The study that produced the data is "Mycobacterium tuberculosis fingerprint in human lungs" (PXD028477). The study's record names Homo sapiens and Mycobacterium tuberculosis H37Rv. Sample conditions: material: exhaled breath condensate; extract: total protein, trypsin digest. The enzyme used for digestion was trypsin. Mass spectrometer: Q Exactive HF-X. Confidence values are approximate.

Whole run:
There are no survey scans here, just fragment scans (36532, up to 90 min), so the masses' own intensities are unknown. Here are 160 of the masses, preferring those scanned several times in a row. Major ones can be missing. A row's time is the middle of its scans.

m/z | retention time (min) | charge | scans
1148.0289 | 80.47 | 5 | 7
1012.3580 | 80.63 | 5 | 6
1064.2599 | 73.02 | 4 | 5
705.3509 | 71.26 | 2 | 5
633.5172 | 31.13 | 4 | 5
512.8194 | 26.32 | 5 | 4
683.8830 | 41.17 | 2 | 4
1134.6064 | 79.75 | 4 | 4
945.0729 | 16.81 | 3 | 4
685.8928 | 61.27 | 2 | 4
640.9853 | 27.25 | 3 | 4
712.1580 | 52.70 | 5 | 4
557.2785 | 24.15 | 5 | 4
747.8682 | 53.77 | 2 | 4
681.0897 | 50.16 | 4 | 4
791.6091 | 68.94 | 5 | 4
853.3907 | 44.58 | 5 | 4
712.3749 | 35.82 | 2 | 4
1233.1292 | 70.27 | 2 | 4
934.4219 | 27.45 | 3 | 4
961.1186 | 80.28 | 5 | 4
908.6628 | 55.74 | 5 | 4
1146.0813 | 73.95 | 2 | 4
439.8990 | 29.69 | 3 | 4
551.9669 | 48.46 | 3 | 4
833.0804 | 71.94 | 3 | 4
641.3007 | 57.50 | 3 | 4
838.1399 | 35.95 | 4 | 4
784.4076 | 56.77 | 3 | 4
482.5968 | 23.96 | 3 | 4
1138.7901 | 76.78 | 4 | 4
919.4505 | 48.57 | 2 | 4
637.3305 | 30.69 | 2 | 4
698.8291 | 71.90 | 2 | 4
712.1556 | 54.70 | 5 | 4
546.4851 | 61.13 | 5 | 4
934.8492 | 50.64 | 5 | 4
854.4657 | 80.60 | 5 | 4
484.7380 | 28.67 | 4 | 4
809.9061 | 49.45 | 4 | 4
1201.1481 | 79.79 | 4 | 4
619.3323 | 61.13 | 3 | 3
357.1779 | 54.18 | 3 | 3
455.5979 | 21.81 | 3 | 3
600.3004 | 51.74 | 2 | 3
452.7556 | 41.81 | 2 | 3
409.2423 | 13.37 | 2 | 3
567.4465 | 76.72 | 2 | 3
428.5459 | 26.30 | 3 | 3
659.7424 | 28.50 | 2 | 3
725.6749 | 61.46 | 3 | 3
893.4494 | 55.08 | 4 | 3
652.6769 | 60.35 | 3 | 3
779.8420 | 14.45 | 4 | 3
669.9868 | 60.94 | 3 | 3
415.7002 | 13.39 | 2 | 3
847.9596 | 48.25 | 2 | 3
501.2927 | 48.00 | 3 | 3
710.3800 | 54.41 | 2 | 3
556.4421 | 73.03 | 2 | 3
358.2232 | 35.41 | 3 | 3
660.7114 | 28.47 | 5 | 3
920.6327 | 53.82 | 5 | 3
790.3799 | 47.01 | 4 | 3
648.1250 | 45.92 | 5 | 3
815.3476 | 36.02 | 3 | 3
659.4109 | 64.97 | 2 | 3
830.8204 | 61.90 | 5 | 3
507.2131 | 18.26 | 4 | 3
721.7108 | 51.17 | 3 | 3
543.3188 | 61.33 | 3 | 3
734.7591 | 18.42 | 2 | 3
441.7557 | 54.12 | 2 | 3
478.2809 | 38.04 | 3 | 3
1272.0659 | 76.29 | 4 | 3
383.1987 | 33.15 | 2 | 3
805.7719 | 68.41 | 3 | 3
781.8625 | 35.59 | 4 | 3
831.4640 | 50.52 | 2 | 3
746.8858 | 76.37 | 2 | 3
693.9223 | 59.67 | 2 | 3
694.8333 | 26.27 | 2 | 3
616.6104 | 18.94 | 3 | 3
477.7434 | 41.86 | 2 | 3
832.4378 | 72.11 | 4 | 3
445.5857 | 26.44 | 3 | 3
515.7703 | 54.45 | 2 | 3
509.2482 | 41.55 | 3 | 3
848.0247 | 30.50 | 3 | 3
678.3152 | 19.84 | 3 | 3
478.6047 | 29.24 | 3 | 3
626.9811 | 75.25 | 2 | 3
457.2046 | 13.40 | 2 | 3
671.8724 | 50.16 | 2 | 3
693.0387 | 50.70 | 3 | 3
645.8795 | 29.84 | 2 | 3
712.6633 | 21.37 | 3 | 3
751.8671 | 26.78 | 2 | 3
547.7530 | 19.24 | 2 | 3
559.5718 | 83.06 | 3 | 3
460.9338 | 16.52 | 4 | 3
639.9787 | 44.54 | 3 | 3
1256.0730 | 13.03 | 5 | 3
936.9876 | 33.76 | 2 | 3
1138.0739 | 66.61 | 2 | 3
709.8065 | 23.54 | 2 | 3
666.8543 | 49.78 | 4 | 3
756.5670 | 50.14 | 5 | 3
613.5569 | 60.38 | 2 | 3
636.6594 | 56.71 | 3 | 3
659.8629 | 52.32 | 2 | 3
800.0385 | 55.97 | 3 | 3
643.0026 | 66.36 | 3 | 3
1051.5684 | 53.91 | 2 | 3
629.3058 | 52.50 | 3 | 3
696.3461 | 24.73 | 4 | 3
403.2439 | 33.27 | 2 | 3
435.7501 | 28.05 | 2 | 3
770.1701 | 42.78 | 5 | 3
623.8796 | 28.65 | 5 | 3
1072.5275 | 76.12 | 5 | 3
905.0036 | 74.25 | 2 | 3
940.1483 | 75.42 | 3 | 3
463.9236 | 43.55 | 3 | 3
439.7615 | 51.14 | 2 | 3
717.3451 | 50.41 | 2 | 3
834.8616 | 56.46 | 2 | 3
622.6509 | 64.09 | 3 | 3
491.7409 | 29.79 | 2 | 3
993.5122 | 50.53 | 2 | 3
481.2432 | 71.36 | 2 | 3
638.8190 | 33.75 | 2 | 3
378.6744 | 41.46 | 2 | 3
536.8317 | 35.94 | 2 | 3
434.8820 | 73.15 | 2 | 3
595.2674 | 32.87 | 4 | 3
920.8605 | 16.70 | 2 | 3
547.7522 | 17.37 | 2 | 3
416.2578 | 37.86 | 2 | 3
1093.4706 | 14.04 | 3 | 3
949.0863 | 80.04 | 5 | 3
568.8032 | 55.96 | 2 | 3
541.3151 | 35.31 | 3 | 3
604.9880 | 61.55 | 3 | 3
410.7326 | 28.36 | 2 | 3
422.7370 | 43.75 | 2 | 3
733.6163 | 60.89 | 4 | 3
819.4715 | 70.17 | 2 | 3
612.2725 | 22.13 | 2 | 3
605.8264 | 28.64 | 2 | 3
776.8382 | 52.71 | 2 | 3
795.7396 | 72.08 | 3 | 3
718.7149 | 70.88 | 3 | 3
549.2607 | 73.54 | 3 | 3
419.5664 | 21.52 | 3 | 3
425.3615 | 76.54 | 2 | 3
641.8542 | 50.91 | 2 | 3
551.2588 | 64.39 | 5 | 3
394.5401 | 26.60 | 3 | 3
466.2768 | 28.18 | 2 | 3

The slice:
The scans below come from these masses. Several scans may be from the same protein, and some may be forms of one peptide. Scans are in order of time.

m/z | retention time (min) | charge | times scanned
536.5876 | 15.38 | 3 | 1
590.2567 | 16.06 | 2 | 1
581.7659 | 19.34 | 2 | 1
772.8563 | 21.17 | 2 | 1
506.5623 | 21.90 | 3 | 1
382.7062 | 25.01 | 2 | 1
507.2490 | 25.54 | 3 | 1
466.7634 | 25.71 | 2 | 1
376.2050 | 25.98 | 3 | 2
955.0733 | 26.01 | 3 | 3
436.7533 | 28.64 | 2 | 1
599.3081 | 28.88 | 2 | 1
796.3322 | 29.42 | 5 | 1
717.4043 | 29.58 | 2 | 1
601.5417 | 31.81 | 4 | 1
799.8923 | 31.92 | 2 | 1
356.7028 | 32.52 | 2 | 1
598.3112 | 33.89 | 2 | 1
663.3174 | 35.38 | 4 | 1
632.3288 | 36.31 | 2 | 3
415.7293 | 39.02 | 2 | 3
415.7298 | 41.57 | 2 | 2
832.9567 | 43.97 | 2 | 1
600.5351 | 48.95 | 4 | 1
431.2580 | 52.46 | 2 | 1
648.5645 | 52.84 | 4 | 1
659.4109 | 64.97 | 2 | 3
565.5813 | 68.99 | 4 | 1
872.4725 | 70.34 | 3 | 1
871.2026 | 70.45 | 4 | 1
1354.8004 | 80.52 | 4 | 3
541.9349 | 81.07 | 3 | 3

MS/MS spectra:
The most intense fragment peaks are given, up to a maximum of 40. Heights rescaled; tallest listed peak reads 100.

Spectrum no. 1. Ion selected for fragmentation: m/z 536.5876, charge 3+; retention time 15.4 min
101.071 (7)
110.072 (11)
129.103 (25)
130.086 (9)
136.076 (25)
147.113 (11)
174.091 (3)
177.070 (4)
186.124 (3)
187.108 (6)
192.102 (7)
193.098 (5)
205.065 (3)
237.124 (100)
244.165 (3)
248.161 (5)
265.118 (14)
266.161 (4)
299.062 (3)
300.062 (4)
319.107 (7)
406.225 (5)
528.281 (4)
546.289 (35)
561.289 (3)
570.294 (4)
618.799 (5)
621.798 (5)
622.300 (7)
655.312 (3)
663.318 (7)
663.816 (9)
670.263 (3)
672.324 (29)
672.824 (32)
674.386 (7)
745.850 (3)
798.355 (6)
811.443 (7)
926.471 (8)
Identified fragments: no ion series assigned
Assignment: not identified

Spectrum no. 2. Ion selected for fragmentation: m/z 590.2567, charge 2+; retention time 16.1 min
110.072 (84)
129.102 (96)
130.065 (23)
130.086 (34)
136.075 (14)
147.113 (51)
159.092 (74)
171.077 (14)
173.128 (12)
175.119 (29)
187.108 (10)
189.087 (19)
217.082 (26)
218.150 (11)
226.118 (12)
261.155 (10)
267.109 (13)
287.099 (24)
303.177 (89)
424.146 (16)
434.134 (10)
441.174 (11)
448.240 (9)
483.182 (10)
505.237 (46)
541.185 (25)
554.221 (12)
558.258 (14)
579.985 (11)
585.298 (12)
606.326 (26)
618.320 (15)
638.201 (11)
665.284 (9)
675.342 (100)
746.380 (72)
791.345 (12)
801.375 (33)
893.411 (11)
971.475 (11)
Identified fragments:
| m/z | ion |
|---|---|
| 175.119 | y1 |
| 287.099 | b3 |
| 303.177 | y2 |
| 434.134 | b4 |
| 441.174 | b5-CH4SO |
| 505.237 | y4 |
| 558.258 | p-CH4SO 2+ |
| 618.320 | y5 |
| 675.342 | y6 |
| 746.380 | y7 |
| 893.411 | y8 |
Assignment: N(deam)GNM(ox)AGISDQR - highly likely; alternatively NGN(deam)M(ox)AGISDQR - less likely
The doubt is over which residue is modified.

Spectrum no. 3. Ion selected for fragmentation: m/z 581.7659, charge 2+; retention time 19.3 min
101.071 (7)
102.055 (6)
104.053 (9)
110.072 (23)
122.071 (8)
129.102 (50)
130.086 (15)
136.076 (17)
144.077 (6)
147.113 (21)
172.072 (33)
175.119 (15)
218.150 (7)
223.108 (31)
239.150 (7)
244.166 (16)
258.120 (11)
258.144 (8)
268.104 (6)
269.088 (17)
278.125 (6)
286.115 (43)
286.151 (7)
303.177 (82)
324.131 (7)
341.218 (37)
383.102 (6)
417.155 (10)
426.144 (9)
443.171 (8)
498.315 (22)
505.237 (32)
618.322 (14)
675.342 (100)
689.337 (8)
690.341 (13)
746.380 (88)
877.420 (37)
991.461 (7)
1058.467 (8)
Against scan 2, the neutral mass is about 16.98 Da lighter. Recurring here: scan 2's y1, y2, y4, y5, y6 and y7. Shifted by that mass: scan 2's b4 to 417.155.
Identified fragments:
| m/z | ion |
|---|---|
| 101.071 | immonium Q |
| 104.053 | immonium M |
| 144.077 | a2 |
| 172.072 | b2 |
| 175.119 | y1 |
| 258.120 | a3 |
| 258.144 | int. GIS |
| 268.104 | b3-H2O |
| 269.088 | b3-NH3 |
| 286.115 | b3 |
| 286.151 | y2-NH3 |
| 303.177 | y2 |
| 417.155 | b4 |
| 505.237 | y4 |
| 618.322 | y5 |
| 675.342 | y6 |
| 746.380 | y7 |
| 877.420 | y8 |
| 991.461 | y9 |
Assignment: NGNMAGISDQR - almost certain

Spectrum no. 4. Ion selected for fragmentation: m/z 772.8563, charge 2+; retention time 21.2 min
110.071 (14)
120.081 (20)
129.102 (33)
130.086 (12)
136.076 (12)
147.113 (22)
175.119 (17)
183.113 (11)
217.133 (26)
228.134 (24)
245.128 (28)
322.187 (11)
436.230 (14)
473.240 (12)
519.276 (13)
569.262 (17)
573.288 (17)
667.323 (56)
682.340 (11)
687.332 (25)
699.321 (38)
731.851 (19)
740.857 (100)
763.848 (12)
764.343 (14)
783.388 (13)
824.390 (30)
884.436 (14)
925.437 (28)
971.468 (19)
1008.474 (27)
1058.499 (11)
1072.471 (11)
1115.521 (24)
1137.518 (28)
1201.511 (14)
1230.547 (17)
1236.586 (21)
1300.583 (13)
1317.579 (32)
Identified fragments:
| m/z | ion |
|---|---|
| 110.071 | immonium H |
| 120.081 | immonium F |
| 175.119 | y1 |
| 217.133 | a2 |
| 245.128 | b2 |
| 322.187 | y2 |
| 436.230 | y3 |
| 473.240 | b4 |
| 573.288 | y4 |
| 667.323 | y11-CH4SO 2+ |
| 687.332 | y5 |
| 699.321 | y11 2+ |
| 740.857 | p-CH4SO 2+ |
| 763.848 | p-H2O 2+ |
| 764.343 | p-NH3 2+ |
| 824.390 | y6 |
| 925.437 | y7 |
| 1008.474 | y8-CH4SO |
| 1072.471 | y8 |
| 1137.518 | y9-CH4SO |
| 1201.511 | y9 |
| 1236.586 | y10-CH4SO |
| 1300.583 | y10 |
Assignment: FPVEM(ox)THNHNFR - almost certain

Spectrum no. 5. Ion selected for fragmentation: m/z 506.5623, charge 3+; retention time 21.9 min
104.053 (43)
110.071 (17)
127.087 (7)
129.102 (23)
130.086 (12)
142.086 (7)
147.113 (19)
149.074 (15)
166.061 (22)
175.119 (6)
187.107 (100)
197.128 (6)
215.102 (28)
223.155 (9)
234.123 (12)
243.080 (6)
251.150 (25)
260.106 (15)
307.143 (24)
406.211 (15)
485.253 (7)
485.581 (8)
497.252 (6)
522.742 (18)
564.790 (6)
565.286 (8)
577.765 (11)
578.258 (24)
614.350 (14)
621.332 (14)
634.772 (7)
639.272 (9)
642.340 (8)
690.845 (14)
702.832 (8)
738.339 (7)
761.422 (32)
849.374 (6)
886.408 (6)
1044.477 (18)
Identified fragments:
| m/z | ion |
|---|---|
| 104.053 | immonium M |
| 110.071 | immonium H |
| 129.102 | y1-H2O |
| 130.086 | y1-NH3 |
| 147.113 | y1 |
| 187.107 | a2 |
| 215.102 | b2 |
| 260.106 | int. MQ |
| 307.143 | y2 |
| 406.211 | y3 |
| 522.742 | y9 2+ |
| 577.765 | y10-H2O 2+ |
| 578.258 | y10-NH3 2+ |
| 642.340 | y5 |
| 886.408 | y7 |
| 1044.477 | y9 |
Assignment: DVMQGTDEHVVC(cam)K - almost certain

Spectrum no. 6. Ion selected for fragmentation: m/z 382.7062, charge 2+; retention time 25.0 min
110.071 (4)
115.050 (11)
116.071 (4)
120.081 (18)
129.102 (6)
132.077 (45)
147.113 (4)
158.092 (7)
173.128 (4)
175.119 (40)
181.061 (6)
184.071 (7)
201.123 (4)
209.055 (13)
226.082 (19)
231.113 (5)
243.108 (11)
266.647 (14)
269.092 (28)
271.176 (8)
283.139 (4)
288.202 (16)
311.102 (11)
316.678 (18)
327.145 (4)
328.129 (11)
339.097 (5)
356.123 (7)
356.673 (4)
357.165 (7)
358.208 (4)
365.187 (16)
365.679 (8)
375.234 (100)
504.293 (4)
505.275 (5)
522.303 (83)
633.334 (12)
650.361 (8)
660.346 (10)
Identified fragments:
| m/z | ion |
|---|---|
| 115.050 | int. GG |
| 120.081 | immonium F |
| 158.092 | a2 |
| 173.128 | int. SL-CO |
| 175.119 | y1 |
| 201.123 | int. SL |
| 226.082 | b3-NH3 |
| 243.108 | b3 |
| 271.176 | y2-NH3 |
| 288.202 | y2 |
| 358.208 | y3-NH3 |
| 375.234 | y3 |
| 504.293 | y4-H2O |
| 505.275 | y4-NH3 |
| 522.303 | y4 |
Assignment: QGGFSLR - highly likely

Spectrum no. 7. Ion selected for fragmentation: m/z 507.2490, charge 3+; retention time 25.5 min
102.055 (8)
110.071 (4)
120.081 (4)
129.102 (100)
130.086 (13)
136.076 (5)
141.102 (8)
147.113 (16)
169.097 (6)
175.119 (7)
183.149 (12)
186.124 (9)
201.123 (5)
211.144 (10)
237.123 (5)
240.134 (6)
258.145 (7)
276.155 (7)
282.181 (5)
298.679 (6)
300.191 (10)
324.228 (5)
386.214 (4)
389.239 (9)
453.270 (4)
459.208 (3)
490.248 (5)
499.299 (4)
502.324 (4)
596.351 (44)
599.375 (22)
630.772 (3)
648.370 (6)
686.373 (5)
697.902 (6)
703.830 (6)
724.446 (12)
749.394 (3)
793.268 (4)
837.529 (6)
Identified fragments: no ion series assigned
Assignment: none found

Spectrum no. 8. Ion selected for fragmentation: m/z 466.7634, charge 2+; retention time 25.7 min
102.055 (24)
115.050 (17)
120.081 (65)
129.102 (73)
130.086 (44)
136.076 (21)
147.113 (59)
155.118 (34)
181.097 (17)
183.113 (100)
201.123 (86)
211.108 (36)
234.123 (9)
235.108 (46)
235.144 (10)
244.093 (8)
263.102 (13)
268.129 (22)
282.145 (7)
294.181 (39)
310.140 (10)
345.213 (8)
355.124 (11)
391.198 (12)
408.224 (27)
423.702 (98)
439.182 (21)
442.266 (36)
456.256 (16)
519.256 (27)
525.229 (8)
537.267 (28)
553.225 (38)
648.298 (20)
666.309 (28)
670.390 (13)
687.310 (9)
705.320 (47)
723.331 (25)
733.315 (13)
Identified fragments: no ion series assigned
Assignment: not identified

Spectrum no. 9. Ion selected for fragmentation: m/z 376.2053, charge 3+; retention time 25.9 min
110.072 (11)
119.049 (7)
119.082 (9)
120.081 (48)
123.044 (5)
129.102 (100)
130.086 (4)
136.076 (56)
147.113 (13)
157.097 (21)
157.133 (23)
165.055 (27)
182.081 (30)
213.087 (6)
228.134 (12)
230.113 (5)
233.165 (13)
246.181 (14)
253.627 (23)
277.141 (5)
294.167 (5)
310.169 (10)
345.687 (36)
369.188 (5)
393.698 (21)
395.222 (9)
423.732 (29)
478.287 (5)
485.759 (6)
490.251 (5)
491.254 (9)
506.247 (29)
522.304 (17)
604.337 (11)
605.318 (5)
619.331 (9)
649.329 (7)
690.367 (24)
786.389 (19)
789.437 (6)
Identified fragments:
| m/z | ion |
|---|---|
| 110.072 | immonium H |
| 129.102 | a2 |
| 136.076 | immonium Y |
| 157.097 | b2 |
| 182.081 | y1 |
| 213.087 | int. PD |
| 228.134 | b3 |
| 294.167 | int. HR |
| 369.188 | int. RPD |
| 393.698 | y6 2+ |
| 423.732 | b8 2+ |
| 478.287 | int. ALHR |
| 485.759 | y8 2+ |
| 506.247 | int. HRPD |
| 649.329 | y5 |
| 786.389 | y6 |
Assignment: GVALHRPDVY - almost certain

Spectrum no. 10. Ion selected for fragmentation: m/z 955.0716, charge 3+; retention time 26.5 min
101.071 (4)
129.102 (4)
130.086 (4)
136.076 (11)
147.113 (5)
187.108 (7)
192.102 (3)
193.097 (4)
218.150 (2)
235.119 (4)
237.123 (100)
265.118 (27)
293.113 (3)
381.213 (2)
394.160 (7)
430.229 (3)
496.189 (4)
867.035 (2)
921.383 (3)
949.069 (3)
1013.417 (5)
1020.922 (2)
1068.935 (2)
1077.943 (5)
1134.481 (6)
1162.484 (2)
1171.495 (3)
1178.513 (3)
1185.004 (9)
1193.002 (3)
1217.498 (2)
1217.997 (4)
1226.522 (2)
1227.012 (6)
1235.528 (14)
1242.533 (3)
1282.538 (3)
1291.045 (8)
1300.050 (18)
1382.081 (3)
Identified fragments: no ion series assigned
Assignment: unassigned

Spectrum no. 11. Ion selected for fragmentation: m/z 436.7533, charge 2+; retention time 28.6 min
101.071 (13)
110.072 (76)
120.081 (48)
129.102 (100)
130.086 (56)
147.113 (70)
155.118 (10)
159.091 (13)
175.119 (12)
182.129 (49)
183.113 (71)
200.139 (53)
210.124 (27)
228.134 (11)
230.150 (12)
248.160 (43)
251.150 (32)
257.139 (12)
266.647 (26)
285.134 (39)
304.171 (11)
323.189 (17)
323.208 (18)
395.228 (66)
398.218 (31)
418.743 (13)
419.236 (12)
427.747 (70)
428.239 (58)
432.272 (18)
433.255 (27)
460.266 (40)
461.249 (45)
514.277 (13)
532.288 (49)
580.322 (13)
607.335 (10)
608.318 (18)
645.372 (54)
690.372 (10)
Identified fragments:
| m/z | ion |
|---|---|
| 101.071 | a1 |
| 110.072 | immonium H |
| 120.081 | immonium F |
| 129.102 | y1-H2O |
| 130.086 | y1-NH3 |
| 147.113 | y1 |
| 200.139 | a2 |
| 210.124 | b2-H2O |
| 228.134 | b2 |
| 230.150 | y2-H2O |
| 248.160 | y2 |
| 251.150 | int. LH |
| 257.139 | int. HF-CO |
| 266.647 | y4 2+ |
| 285.134 | int. HF |
| 304.171 | b5-H2O 2+ |
| 323.189 | y5 2+ |
| 323.208 | b3-H2O |
| 395.228 | y3 |
| 398.218 | int. LHF |
| 427.747 | p-H2O 2+ |
| 428.239 | p-NH3 2+ |
| 460.266 | b4-H2O |
| 461.249 | b4-NH3 |
| 514.277 | y4-H2O |
| 532.288 | y4 |
| 607.335 | b5-H2O |
| 608.318 | b5-NH3 |
| 645.372 | y5 |
Assignment: QVLHFTK - about even; alternatively QVLHTFK - less likely
The peaks leave doubt about the order of one residue pair.

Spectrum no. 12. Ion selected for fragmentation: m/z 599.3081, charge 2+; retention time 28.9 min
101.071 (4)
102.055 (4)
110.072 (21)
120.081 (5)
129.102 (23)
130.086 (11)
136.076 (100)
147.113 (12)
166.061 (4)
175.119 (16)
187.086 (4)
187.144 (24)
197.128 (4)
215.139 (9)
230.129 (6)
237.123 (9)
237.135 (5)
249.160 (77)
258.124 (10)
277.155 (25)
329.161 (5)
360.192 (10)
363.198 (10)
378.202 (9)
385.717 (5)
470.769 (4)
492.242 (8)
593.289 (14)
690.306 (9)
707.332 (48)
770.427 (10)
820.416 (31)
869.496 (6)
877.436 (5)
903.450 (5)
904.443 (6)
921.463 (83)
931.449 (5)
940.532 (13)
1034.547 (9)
Identified fragments:
| m/z | ion |
|---|---|
| 102.055 | immonium E |
| 136.076 | immonium Y |
| 175.119 | y1 |
| 187.144 | int. LT-CO |
| 197.128 | int. LT-H2O |
| 215.139 | int. LT |
| 249.160 | a2 |
| 277.155 | b2 |
| 360.192 | b3-H2O |
| 363.198 | y3 |
| 378.202 | b3 |
| 492.242 | y4 |
| 593.289 | y5 |
| 690.306 | y6-NH3 |
| 707.332 | y6 |
| 820.416 | y7 |
| 903.450 | y8-H2O |
| 904.443 | b8-H2O |
| 921.463 | y8 |
| 1034.547 | y9 |
Assignment: YLTLNTESTR - almost certain

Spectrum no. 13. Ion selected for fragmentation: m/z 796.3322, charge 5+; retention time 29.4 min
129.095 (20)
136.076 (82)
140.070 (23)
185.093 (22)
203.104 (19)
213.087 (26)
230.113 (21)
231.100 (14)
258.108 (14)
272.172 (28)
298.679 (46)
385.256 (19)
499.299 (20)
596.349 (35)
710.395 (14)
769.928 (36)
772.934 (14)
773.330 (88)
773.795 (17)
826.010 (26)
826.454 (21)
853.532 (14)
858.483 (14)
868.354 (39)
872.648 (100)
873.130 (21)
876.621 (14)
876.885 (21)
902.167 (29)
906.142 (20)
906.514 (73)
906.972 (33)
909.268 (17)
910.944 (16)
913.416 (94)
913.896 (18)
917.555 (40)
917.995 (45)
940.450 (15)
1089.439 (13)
Identified fragments: no ion series assigned
Assignment: no reliable match

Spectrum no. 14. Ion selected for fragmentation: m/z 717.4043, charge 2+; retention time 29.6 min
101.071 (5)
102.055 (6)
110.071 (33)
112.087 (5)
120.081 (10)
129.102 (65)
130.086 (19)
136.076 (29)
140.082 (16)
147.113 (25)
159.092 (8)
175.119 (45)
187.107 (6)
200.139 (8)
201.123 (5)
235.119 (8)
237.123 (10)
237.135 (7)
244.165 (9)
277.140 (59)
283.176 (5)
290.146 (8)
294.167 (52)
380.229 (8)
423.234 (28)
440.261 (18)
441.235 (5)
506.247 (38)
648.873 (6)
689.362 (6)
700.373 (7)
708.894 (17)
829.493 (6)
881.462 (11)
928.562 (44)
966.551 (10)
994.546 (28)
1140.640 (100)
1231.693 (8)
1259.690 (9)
Identified fragments:
| m/z | ion |
|---|---|
| 110.071 | immonium H |
| 112.087 | immonium R-NH3 |
| 136.076 | immonium Y |
| 175.119 | y1 |
| 277.140 | b2-NH3 |
| 294.167 | b2 |
| 423.234 | y4-NH3 |
| 440.261 | y4 |
| 441.235 | b7 2+ |
| 506.247 | b4 |
| 648.873 | y11 2+ |
| 708.894 | p-NH3 2+ |
| 829.493 | y7 |
| 881.462 | b7 |
| 928.562 | y8 |
| 966.551 | a8 |
| 994.546 | b8 |
| 1140.640 | y10 |
| 1231.693 | a11 |
| 1259.690 | b11 |
Assignment: HRPDVYLLPPAR - almost certain

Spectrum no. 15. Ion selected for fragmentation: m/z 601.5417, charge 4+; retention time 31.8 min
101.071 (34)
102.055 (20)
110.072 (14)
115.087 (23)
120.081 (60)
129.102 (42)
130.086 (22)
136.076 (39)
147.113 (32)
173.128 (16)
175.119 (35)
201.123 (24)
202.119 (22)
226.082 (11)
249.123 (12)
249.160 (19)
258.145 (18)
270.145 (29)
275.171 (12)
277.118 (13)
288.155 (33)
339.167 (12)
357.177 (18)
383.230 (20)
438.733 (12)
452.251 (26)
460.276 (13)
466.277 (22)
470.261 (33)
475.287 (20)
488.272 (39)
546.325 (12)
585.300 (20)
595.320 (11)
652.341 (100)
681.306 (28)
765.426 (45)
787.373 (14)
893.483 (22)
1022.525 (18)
Identified fragments: no ion series assigned
Assignment: unidentified

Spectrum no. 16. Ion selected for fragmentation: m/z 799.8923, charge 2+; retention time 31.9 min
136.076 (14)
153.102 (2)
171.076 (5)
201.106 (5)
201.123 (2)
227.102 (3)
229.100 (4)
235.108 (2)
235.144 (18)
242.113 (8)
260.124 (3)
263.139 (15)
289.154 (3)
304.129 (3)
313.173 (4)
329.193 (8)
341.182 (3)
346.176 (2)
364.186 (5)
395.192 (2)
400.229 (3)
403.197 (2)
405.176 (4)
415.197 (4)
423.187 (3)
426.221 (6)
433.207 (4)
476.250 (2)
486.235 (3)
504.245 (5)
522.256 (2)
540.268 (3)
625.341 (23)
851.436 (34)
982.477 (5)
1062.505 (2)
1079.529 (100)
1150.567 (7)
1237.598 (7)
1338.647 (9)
Identified fragments:
| m/z | ion |
|---|---|
| 136.076 | immonium Y |
| 171.076 | int. TS(-h2o) |
| 201.123 | int. VT |
| 227.102 | int. PE |
| 235.144 | a2 |
| 242.113 | int. TS(-h2o)A |
| 263.139 | b2 |
| 329.193 | y3 |
| 341.182 | int. VTS(-h2o)A |
| 346.176 | b3-H2O |
| 364.186 | b3 |
| 400.229 | y4 |
| 415.197 | b4-H2O |
| 426.221 | y8 2+ |
| 433.207 | b4 |
| 476.250 | a5 |
| 486.235 | b5-H2O |
| 504.245 | b5 |
| 625.341 | y6 |
| 851.436 | y8 |
Assignment: YVTS(-h2o)APM(ox)PEPQAPGR - about even; alternatively YVTS(-h2o)AP(ox)MPEPQAPGR - about even
The doubt is over which residue is modified.

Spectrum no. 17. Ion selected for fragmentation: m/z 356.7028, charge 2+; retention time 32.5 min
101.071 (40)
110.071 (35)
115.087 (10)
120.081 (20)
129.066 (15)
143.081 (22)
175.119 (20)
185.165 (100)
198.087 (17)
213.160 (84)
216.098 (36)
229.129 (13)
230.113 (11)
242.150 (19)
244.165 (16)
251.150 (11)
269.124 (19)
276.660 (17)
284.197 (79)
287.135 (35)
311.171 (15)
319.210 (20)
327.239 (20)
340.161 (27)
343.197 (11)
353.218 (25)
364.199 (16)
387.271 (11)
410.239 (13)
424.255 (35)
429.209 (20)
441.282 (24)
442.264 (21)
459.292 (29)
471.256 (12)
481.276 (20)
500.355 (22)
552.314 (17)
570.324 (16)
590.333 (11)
Identified fragments:
| m/z | ion |
|---|---|
| 244.165 | y2 |
| 364.199 | b5-H2O |
Assignment: AVPGGSPK - about even

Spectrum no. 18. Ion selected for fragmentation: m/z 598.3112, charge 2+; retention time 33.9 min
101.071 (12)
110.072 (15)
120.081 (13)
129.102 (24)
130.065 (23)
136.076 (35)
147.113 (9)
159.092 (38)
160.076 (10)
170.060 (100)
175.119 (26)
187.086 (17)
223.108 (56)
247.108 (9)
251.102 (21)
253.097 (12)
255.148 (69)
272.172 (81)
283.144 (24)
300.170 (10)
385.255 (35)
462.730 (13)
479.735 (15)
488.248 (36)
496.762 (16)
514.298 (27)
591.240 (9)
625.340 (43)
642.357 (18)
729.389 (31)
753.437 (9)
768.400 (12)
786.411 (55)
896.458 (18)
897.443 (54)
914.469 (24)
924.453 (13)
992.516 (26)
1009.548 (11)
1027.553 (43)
Identified fragments: no ion series assigned
Assignment: unassigned

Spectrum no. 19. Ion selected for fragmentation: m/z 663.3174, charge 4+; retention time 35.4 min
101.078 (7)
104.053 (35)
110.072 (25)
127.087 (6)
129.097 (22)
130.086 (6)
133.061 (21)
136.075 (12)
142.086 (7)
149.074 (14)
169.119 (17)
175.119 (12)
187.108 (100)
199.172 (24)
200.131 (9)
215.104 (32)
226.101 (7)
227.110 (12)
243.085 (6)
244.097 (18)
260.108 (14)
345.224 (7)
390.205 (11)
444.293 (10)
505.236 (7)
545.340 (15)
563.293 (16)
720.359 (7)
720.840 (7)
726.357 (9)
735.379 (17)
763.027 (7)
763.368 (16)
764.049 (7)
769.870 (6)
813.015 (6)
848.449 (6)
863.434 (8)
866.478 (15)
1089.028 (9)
Identified fragments: no ion series assigned
Assignment: unassigned

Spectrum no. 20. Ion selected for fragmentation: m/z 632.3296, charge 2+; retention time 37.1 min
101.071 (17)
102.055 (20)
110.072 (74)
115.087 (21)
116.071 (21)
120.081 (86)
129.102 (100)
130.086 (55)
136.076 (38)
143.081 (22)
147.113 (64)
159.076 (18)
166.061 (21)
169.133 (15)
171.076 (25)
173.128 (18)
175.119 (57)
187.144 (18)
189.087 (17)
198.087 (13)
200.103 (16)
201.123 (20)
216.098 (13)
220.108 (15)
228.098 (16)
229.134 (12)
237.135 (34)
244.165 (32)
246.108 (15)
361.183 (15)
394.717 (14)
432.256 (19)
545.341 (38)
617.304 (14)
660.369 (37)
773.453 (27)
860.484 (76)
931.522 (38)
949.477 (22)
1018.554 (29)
Identified fragments: no ion series assigned
Assignment: no peptide assigned

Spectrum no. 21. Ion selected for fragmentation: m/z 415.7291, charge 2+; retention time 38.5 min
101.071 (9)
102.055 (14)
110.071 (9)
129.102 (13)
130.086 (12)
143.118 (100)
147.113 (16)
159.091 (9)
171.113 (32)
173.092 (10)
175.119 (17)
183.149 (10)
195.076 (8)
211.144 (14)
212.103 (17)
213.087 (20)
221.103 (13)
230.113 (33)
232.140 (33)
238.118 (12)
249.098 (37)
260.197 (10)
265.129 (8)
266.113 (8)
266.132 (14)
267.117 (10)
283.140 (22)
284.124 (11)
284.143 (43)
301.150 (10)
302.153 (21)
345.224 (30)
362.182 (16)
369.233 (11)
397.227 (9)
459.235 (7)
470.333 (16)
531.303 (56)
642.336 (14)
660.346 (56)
Identified fragments:
| m/z | ion |
|---|---|
| 102.055 | immonium E |
| 143.118 | a2 |
| 159.091 | immonium W |
| 171.113 | b2 |
| 175.119 | y1 |
| 232.140 | y2 |
| 345.224 | y3 |
| 531.303 | y4 |
| 642.336 | y5-H2O |
| 660.346 | y5 |
Assignment: GLEWLGR - highly likely

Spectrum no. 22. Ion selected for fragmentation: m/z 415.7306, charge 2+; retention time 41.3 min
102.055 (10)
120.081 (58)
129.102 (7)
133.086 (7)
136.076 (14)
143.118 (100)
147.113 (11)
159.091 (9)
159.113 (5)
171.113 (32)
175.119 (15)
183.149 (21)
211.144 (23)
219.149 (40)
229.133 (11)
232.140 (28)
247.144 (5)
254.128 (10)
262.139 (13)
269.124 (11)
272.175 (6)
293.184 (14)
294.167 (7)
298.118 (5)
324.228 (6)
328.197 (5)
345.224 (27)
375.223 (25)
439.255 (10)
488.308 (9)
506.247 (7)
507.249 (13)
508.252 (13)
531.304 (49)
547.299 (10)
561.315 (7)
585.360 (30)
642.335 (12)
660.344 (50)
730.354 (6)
Same precursor as scan 21, but 3 min later. The peaks in common include scan 21's b2, y1, y2, y3, y4 and y5.
Identified fragments:
| m/z | ion |
|---|---|
| 102.055 | immonium E |
| 143.118 | a2 |
| 159.091 | immonium W |
| 171.113 | b2 |
| 175.119 | y1 |
| 232.140 | y2 |
| 328.197 | y3-NH3 |
| 345.224 | y3 |
| 531.304 | y4 |
| 642.335 | y5-H2O |
| 660.344 | y5 |
Assignment: GLEWLGR - highly likely

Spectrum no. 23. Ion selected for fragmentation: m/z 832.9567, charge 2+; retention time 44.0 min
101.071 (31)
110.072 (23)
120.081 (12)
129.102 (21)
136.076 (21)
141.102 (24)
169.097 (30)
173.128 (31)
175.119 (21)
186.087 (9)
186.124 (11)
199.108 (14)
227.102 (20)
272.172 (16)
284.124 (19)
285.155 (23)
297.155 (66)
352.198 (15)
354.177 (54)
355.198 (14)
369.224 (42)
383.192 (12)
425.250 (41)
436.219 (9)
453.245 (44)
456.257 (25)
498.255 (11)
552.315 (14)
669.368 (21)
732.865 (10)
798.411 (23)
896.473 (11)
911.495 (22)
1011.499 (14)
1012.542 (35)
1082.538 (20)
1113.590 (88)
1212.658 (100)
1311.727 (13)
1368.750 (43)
Identified fragments: no ion series assigned
Assignment: unassigned

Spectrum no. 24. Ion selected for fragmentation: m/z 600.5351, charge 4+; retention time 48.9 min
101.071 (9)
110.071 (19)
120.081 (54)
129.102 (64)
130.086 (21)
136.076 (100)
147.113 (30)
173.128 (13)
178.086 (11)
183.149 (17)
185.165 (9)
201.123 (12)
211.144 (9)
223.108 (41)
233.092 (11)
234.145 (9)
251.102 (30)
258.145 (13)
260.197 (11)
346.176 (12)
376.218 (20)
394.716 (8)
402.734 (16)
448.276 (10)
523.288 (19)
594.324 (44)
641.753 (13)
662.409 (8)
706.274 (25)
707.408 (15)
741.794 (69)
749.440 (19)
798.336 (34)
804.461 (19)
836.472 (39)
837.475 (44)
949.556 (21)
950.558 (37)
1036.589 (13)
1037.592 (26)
Identified fragments:
| m/z | ion |
|---|---|
| 101.071 | immonium Q |
| 110.071 | immonium H |
| 120.081 | immonium F |
| 129.102 | y1-H2O |
| 130.086 | y1-NH3 |
| 147.113 | y1 |
| 183.149 | int. LP-CO |
| 211.144 | int. LP |
| 258.145 | y2-NH3 |
| 376.218 | y3 |
| 402.734 | y7 2+ |
| 523.288 | y4 |
| 594.324 | y5 |
| 641.753 | b11 2+ |
| 706.274 | b12 2+ |
| 707.408 | y6 |
| 741.794 | b13 2+ |
| 798.336 | b14 2+ |
| 804.461 | y7 |
Assignment: KGDTFSC(cys)MVGHEALPLAFTQK - less likely

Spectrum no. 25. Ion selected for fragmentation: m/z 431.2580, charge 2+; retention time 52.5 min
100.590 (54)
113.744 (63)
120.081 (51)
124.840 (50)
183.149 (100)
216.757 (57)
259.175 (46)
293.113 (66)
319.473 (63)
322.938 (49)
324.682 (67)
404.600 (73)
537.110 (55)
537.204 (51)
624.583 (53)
Identified fragments: no ion series assigned
Assignment: unassigned

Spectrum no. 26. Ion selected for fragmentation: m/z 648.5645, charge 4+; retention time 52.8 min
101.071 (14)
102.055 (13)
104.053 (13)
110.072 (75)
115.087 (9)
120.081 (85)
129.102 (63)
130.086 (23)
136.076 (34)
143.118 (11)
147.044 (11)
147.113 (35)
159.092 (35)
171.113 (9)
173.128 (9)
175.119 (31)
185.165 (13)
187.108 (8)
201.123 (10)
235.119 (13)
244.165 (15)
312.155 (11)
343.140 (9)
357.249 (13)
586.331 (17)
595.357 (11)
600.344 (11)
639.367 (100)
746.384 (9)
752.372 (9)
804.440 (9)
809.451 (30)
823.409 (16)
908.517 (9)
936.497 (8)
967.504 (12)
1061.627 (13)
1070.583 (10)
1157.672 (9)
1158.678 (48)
Identified fragments: no ion series assigned
Assignment: none found

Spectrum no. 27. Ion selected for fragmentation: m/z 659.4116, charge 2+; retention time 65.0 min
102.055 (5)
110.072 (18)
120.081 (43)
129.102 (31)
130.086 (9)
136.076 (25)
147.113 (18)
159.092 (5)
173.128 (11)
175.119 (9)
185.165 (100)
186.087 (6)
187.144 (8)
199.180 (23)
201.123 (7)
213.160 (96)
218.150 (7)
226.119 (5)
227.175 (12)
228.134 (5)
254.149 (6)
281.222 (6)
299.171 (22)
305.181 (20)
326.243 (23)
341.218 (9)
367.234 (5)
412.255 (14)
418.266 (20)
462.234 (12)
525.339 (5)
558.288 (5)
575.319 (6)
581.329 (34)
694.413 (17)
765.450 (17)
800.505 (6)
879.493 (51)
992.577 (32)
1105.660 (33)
Identified fragments:
| m/z | ion |
|---|---|
| 129.102 | y1-H2O |
| 130.086 | y1-NH3 |
| 136.076 | immonium Y |
| 147.113 | y1 |
| 185.165 | a2 |
| 186.087 | int. NA |
| 199.180 | int. LL-CO |
| 201.123 | y2-NH3 |
| 213.160 | b2 |
| 218.150 | y2 |
| 227.175 | int. LL |
| 228.134 | int. LN |
| 299.171 | int. LNA |
| 305.181 | y3 |
| 326.243 | b3 |
| 341.218 | int. LLN |
| 412.255 | int. LLNA |
| 418.266 | y4 |
| 462.234 | int. NAIY |
| 581.329 | y5 |
| 694.413 | y6 |
| 765.450 | y7 |
| 879.493 | y8 |
| 992.577 | y9 |
| 1105.660 | y10 |
Assignment: LVLLNAIYLSAK - almost certain

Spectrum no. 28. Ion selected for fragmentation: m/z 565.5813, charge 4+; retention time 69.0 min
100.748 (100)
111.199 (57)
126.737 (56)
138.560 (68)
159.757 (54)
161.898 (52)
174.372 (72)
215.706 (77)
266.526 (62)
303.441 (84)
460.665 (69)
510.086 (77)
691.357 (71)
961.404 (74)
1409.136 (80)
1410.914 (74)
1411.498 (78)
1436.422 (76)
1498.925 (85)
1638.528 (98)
Identified fragments: no ion series assigned
Assignment: no peptide assigned

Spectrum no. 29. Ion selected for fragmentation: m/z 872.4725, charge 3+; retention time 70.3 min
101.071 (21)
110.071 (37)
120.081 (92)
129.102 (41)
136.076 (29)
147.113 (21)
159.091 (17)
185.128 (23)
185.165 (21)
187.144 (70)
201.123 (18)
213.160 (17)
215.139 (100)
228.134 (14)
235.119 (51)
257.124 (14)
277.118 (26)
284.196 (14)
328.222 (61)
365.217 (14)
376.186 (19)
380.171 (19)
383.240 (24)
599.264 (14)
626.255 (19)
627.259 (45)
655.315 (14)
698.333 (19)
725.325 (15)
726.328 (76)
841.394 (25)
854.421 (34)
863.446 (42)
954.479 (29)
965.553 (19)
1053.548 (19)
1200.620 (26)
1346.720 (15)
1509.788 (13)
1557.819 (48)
Identified fragments:
| m/z | ion |
|---|---|
| 101.071 | immonium Q |
| 110.071 | immonium H |
| 120.081 | immonium F |
| 129.102 | y1-H2O |
| 147.113 | y1 |
| 159.091 | immonium W |
| 185.165 | int. LV-CO |
| 187.144 | a2 |
| 213.160 | int. LV |
| 215.139 | b2 |
| 228.134 | int. VQ |
| 257.124 | int. QQ |
| 277.118 | int. FE |
| 328.222 | b3 |
| 376.186 | int. VFE |
| 655.315 | y5 |
| 841.394 | y6 |
| 954.479 | y7 |
| 1053.548 | y8 |
| 1200.620 | y9 |
| 1557.819 | y12 |
Assignment: TLLVFEVQQPFLFVLWDQQHK - highly likely

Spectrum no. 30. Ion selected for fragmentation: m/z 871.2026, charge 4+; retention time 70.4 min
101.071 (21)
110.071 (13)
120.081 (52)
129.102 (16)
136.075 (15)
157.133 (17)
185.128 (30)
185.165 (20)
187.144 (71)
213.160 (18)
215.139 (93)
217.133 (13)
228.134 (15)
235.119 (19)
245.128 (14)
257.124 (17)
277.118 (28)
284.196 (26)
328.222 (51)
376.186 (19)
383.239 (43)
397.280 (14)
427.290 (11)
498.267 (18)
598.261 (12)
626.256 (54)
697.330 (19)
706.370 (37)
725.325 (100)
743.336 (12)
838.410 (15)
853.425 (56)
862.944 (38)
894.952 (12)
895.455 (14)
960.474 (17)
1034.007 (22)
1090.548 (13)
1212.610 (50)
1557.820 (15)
Identified fragments: no ion series assigned
Assignment: unassigned

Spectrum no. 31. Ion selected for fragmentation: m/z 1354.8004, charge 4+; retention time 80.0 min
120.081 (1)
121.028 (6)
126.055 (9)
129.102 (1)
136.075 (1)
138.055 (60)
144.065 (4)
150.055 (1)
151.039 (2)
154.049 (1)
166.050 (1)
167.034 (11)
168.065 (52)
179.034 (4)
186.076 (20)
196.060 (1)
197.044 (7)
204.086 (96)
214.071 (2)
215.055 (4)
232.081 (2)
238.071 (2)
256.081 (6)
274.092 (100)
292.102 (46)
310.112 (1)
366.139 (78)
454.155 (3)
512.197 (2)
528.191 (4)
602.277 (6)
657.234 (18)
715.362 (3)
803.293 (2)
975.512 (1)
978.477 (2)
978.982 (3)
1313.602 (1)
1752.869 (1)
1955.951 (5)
Identified fragments:
| m/z | ion |
|---|---|
| 120.081 | immonium F |
| 129.102 | y1-H2O |
| 136.075 | immonium Y |
| 138.055 | oxonium HexNAc fragment |
| 144.065 | oxonium HexNAc fragment |
| 168.065 | oxonium HexNAc-2H2O |
| 186.076 | oxonium HexNAc-H2O |
| 204.086 | oxonium HexNAc |
| 274.092 | oxonium NeuAc-H2O |
| 292.102 | oxonium NeuAc |
| 366.139 | oxonium HexHexNAc |
| 512.197 | oxonium HexHexNAcFuc |
| 528.191 | oxonium Hex2HexNAc |
| 602.277 | y5 |
| 657.234 | oxonium HexHexNAcNeuAc |
| 715.362 | y6 |
| 975.512 | y8 |
| 978.477 | Y1 2+ |
| 978.982 | Y1 2+ M+1 |
| 1752.869 | Y0 |
| 1955.951 | Y1 |
Assignment: YTGN(HexNAc6Hex7Fuc1NeuAc4)ASALFILPDQDK - highly likely

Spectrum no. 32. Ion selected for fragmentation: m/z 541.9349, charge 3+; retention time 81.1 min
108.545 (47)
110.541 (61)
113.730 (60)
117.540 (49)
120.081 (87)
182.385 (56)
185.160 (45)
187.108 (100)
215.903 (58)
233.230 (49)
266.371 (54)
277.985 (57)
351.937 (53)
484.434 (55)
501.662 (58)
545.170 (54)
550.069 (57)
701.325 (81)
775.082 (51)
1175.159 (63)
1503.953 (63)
Identified fragments: no ion series assigned
Assignment: unassigned

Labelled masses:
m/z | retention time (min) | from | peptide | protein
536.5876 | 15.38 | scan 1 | not assigned | -
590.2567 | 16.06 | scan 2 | N(deam)GNM(ox)AGISDQR (site uncertain) | SERPIND1
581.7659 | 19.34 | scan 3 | NGNMAGISDQR | SERPIND1
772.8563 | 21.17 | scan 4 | FPVEM(ox)THNHNFR | SERPIND1
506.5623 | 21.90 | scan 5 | DVMQGTDEHVVC(cam)K | IGHM
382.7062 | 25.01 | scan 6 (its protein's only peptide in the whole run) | QGGFSLR | ppsC (rests on one peptide)
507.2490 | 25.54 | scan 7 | not assigned | -
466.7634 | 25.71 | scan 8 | not assigned | -
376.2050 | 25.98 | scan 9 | GVALHRPDVY | IGHM (or a close relative)
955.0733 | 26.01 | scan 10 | not assigned | -
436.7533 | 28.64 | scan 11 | QVLHFTK (uncertain) | -
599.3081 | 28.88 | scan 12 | YLTLNTESTR | BCHE
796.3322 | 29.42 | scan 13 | not assigned | -
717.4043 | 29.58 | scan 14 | HRPDVYLLPPAR | IGHM (or a close relative)
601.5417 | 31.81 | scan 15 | not assigned | -
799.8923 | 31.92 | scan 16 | YVTS(-h2o)APM(ox)PEPQAPGR (site uncertain) | IGHM (or a close relative)
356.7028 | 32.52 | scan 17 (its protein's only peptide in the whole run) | AVPGGSPK (uncertain) | ARHGEF26, if the peptide is right (rests on one peptide)
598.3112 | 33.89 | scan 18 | not assigned | -
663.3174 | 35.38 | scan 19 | not assigned | -
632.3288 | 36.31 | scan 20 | not assigned | -
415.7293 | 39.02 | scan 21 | GLEWLGR | IGHV6-1 (or a close relative)
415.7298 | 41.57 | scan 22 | GLEWLGR | IGHV6-1 (or a close relative)
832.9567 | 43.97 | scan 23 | not assigned | -
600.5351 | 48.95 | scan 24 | KGDTFSC(cys)MVGHEALPLAFTQK (only a guess) | IGHA1, if the peptide is right
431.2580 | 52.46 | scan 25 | not assigned | -
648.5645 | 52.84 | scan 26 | not assigned | -
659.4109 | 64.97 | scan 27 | LVLLNAIYLSAK | SERPING1
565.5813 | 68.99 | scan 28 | not assigned | -
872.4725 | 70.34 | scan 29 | TLLVFEVQQPFLFVLWDQQHK | SERPING1
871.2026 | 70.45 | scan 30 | not assigned | -
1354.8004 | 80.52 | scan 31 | YTGN(HexNAc6Hex7Fuc1NeuAc4)ASALFILPDQDK | SERPINA3
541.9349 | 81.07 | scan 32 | not assigned | -

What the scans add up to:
- Scans 2, 3 and 4: 2 peptides of Heparin cofactor 2 (SERPIND1, P05546). These scans cover residues 303-314 and 421-431 of its 499 residues.
- Scans 5, 9, 14 and 16: 4 peptides of Immunoglobulin heavy constant mu (IGHM, P01871). These scans cover residues 77-89, 323-338 and 377-391 of its 474 residues. 3 of the peptides could also come from a close relative.
- Scans 27 and 29: 2 peptides of Plasma protease C1 inhibitor (SERPING1, P05155). These scans cover residues 287-298 and 467-487 of its 500 residues.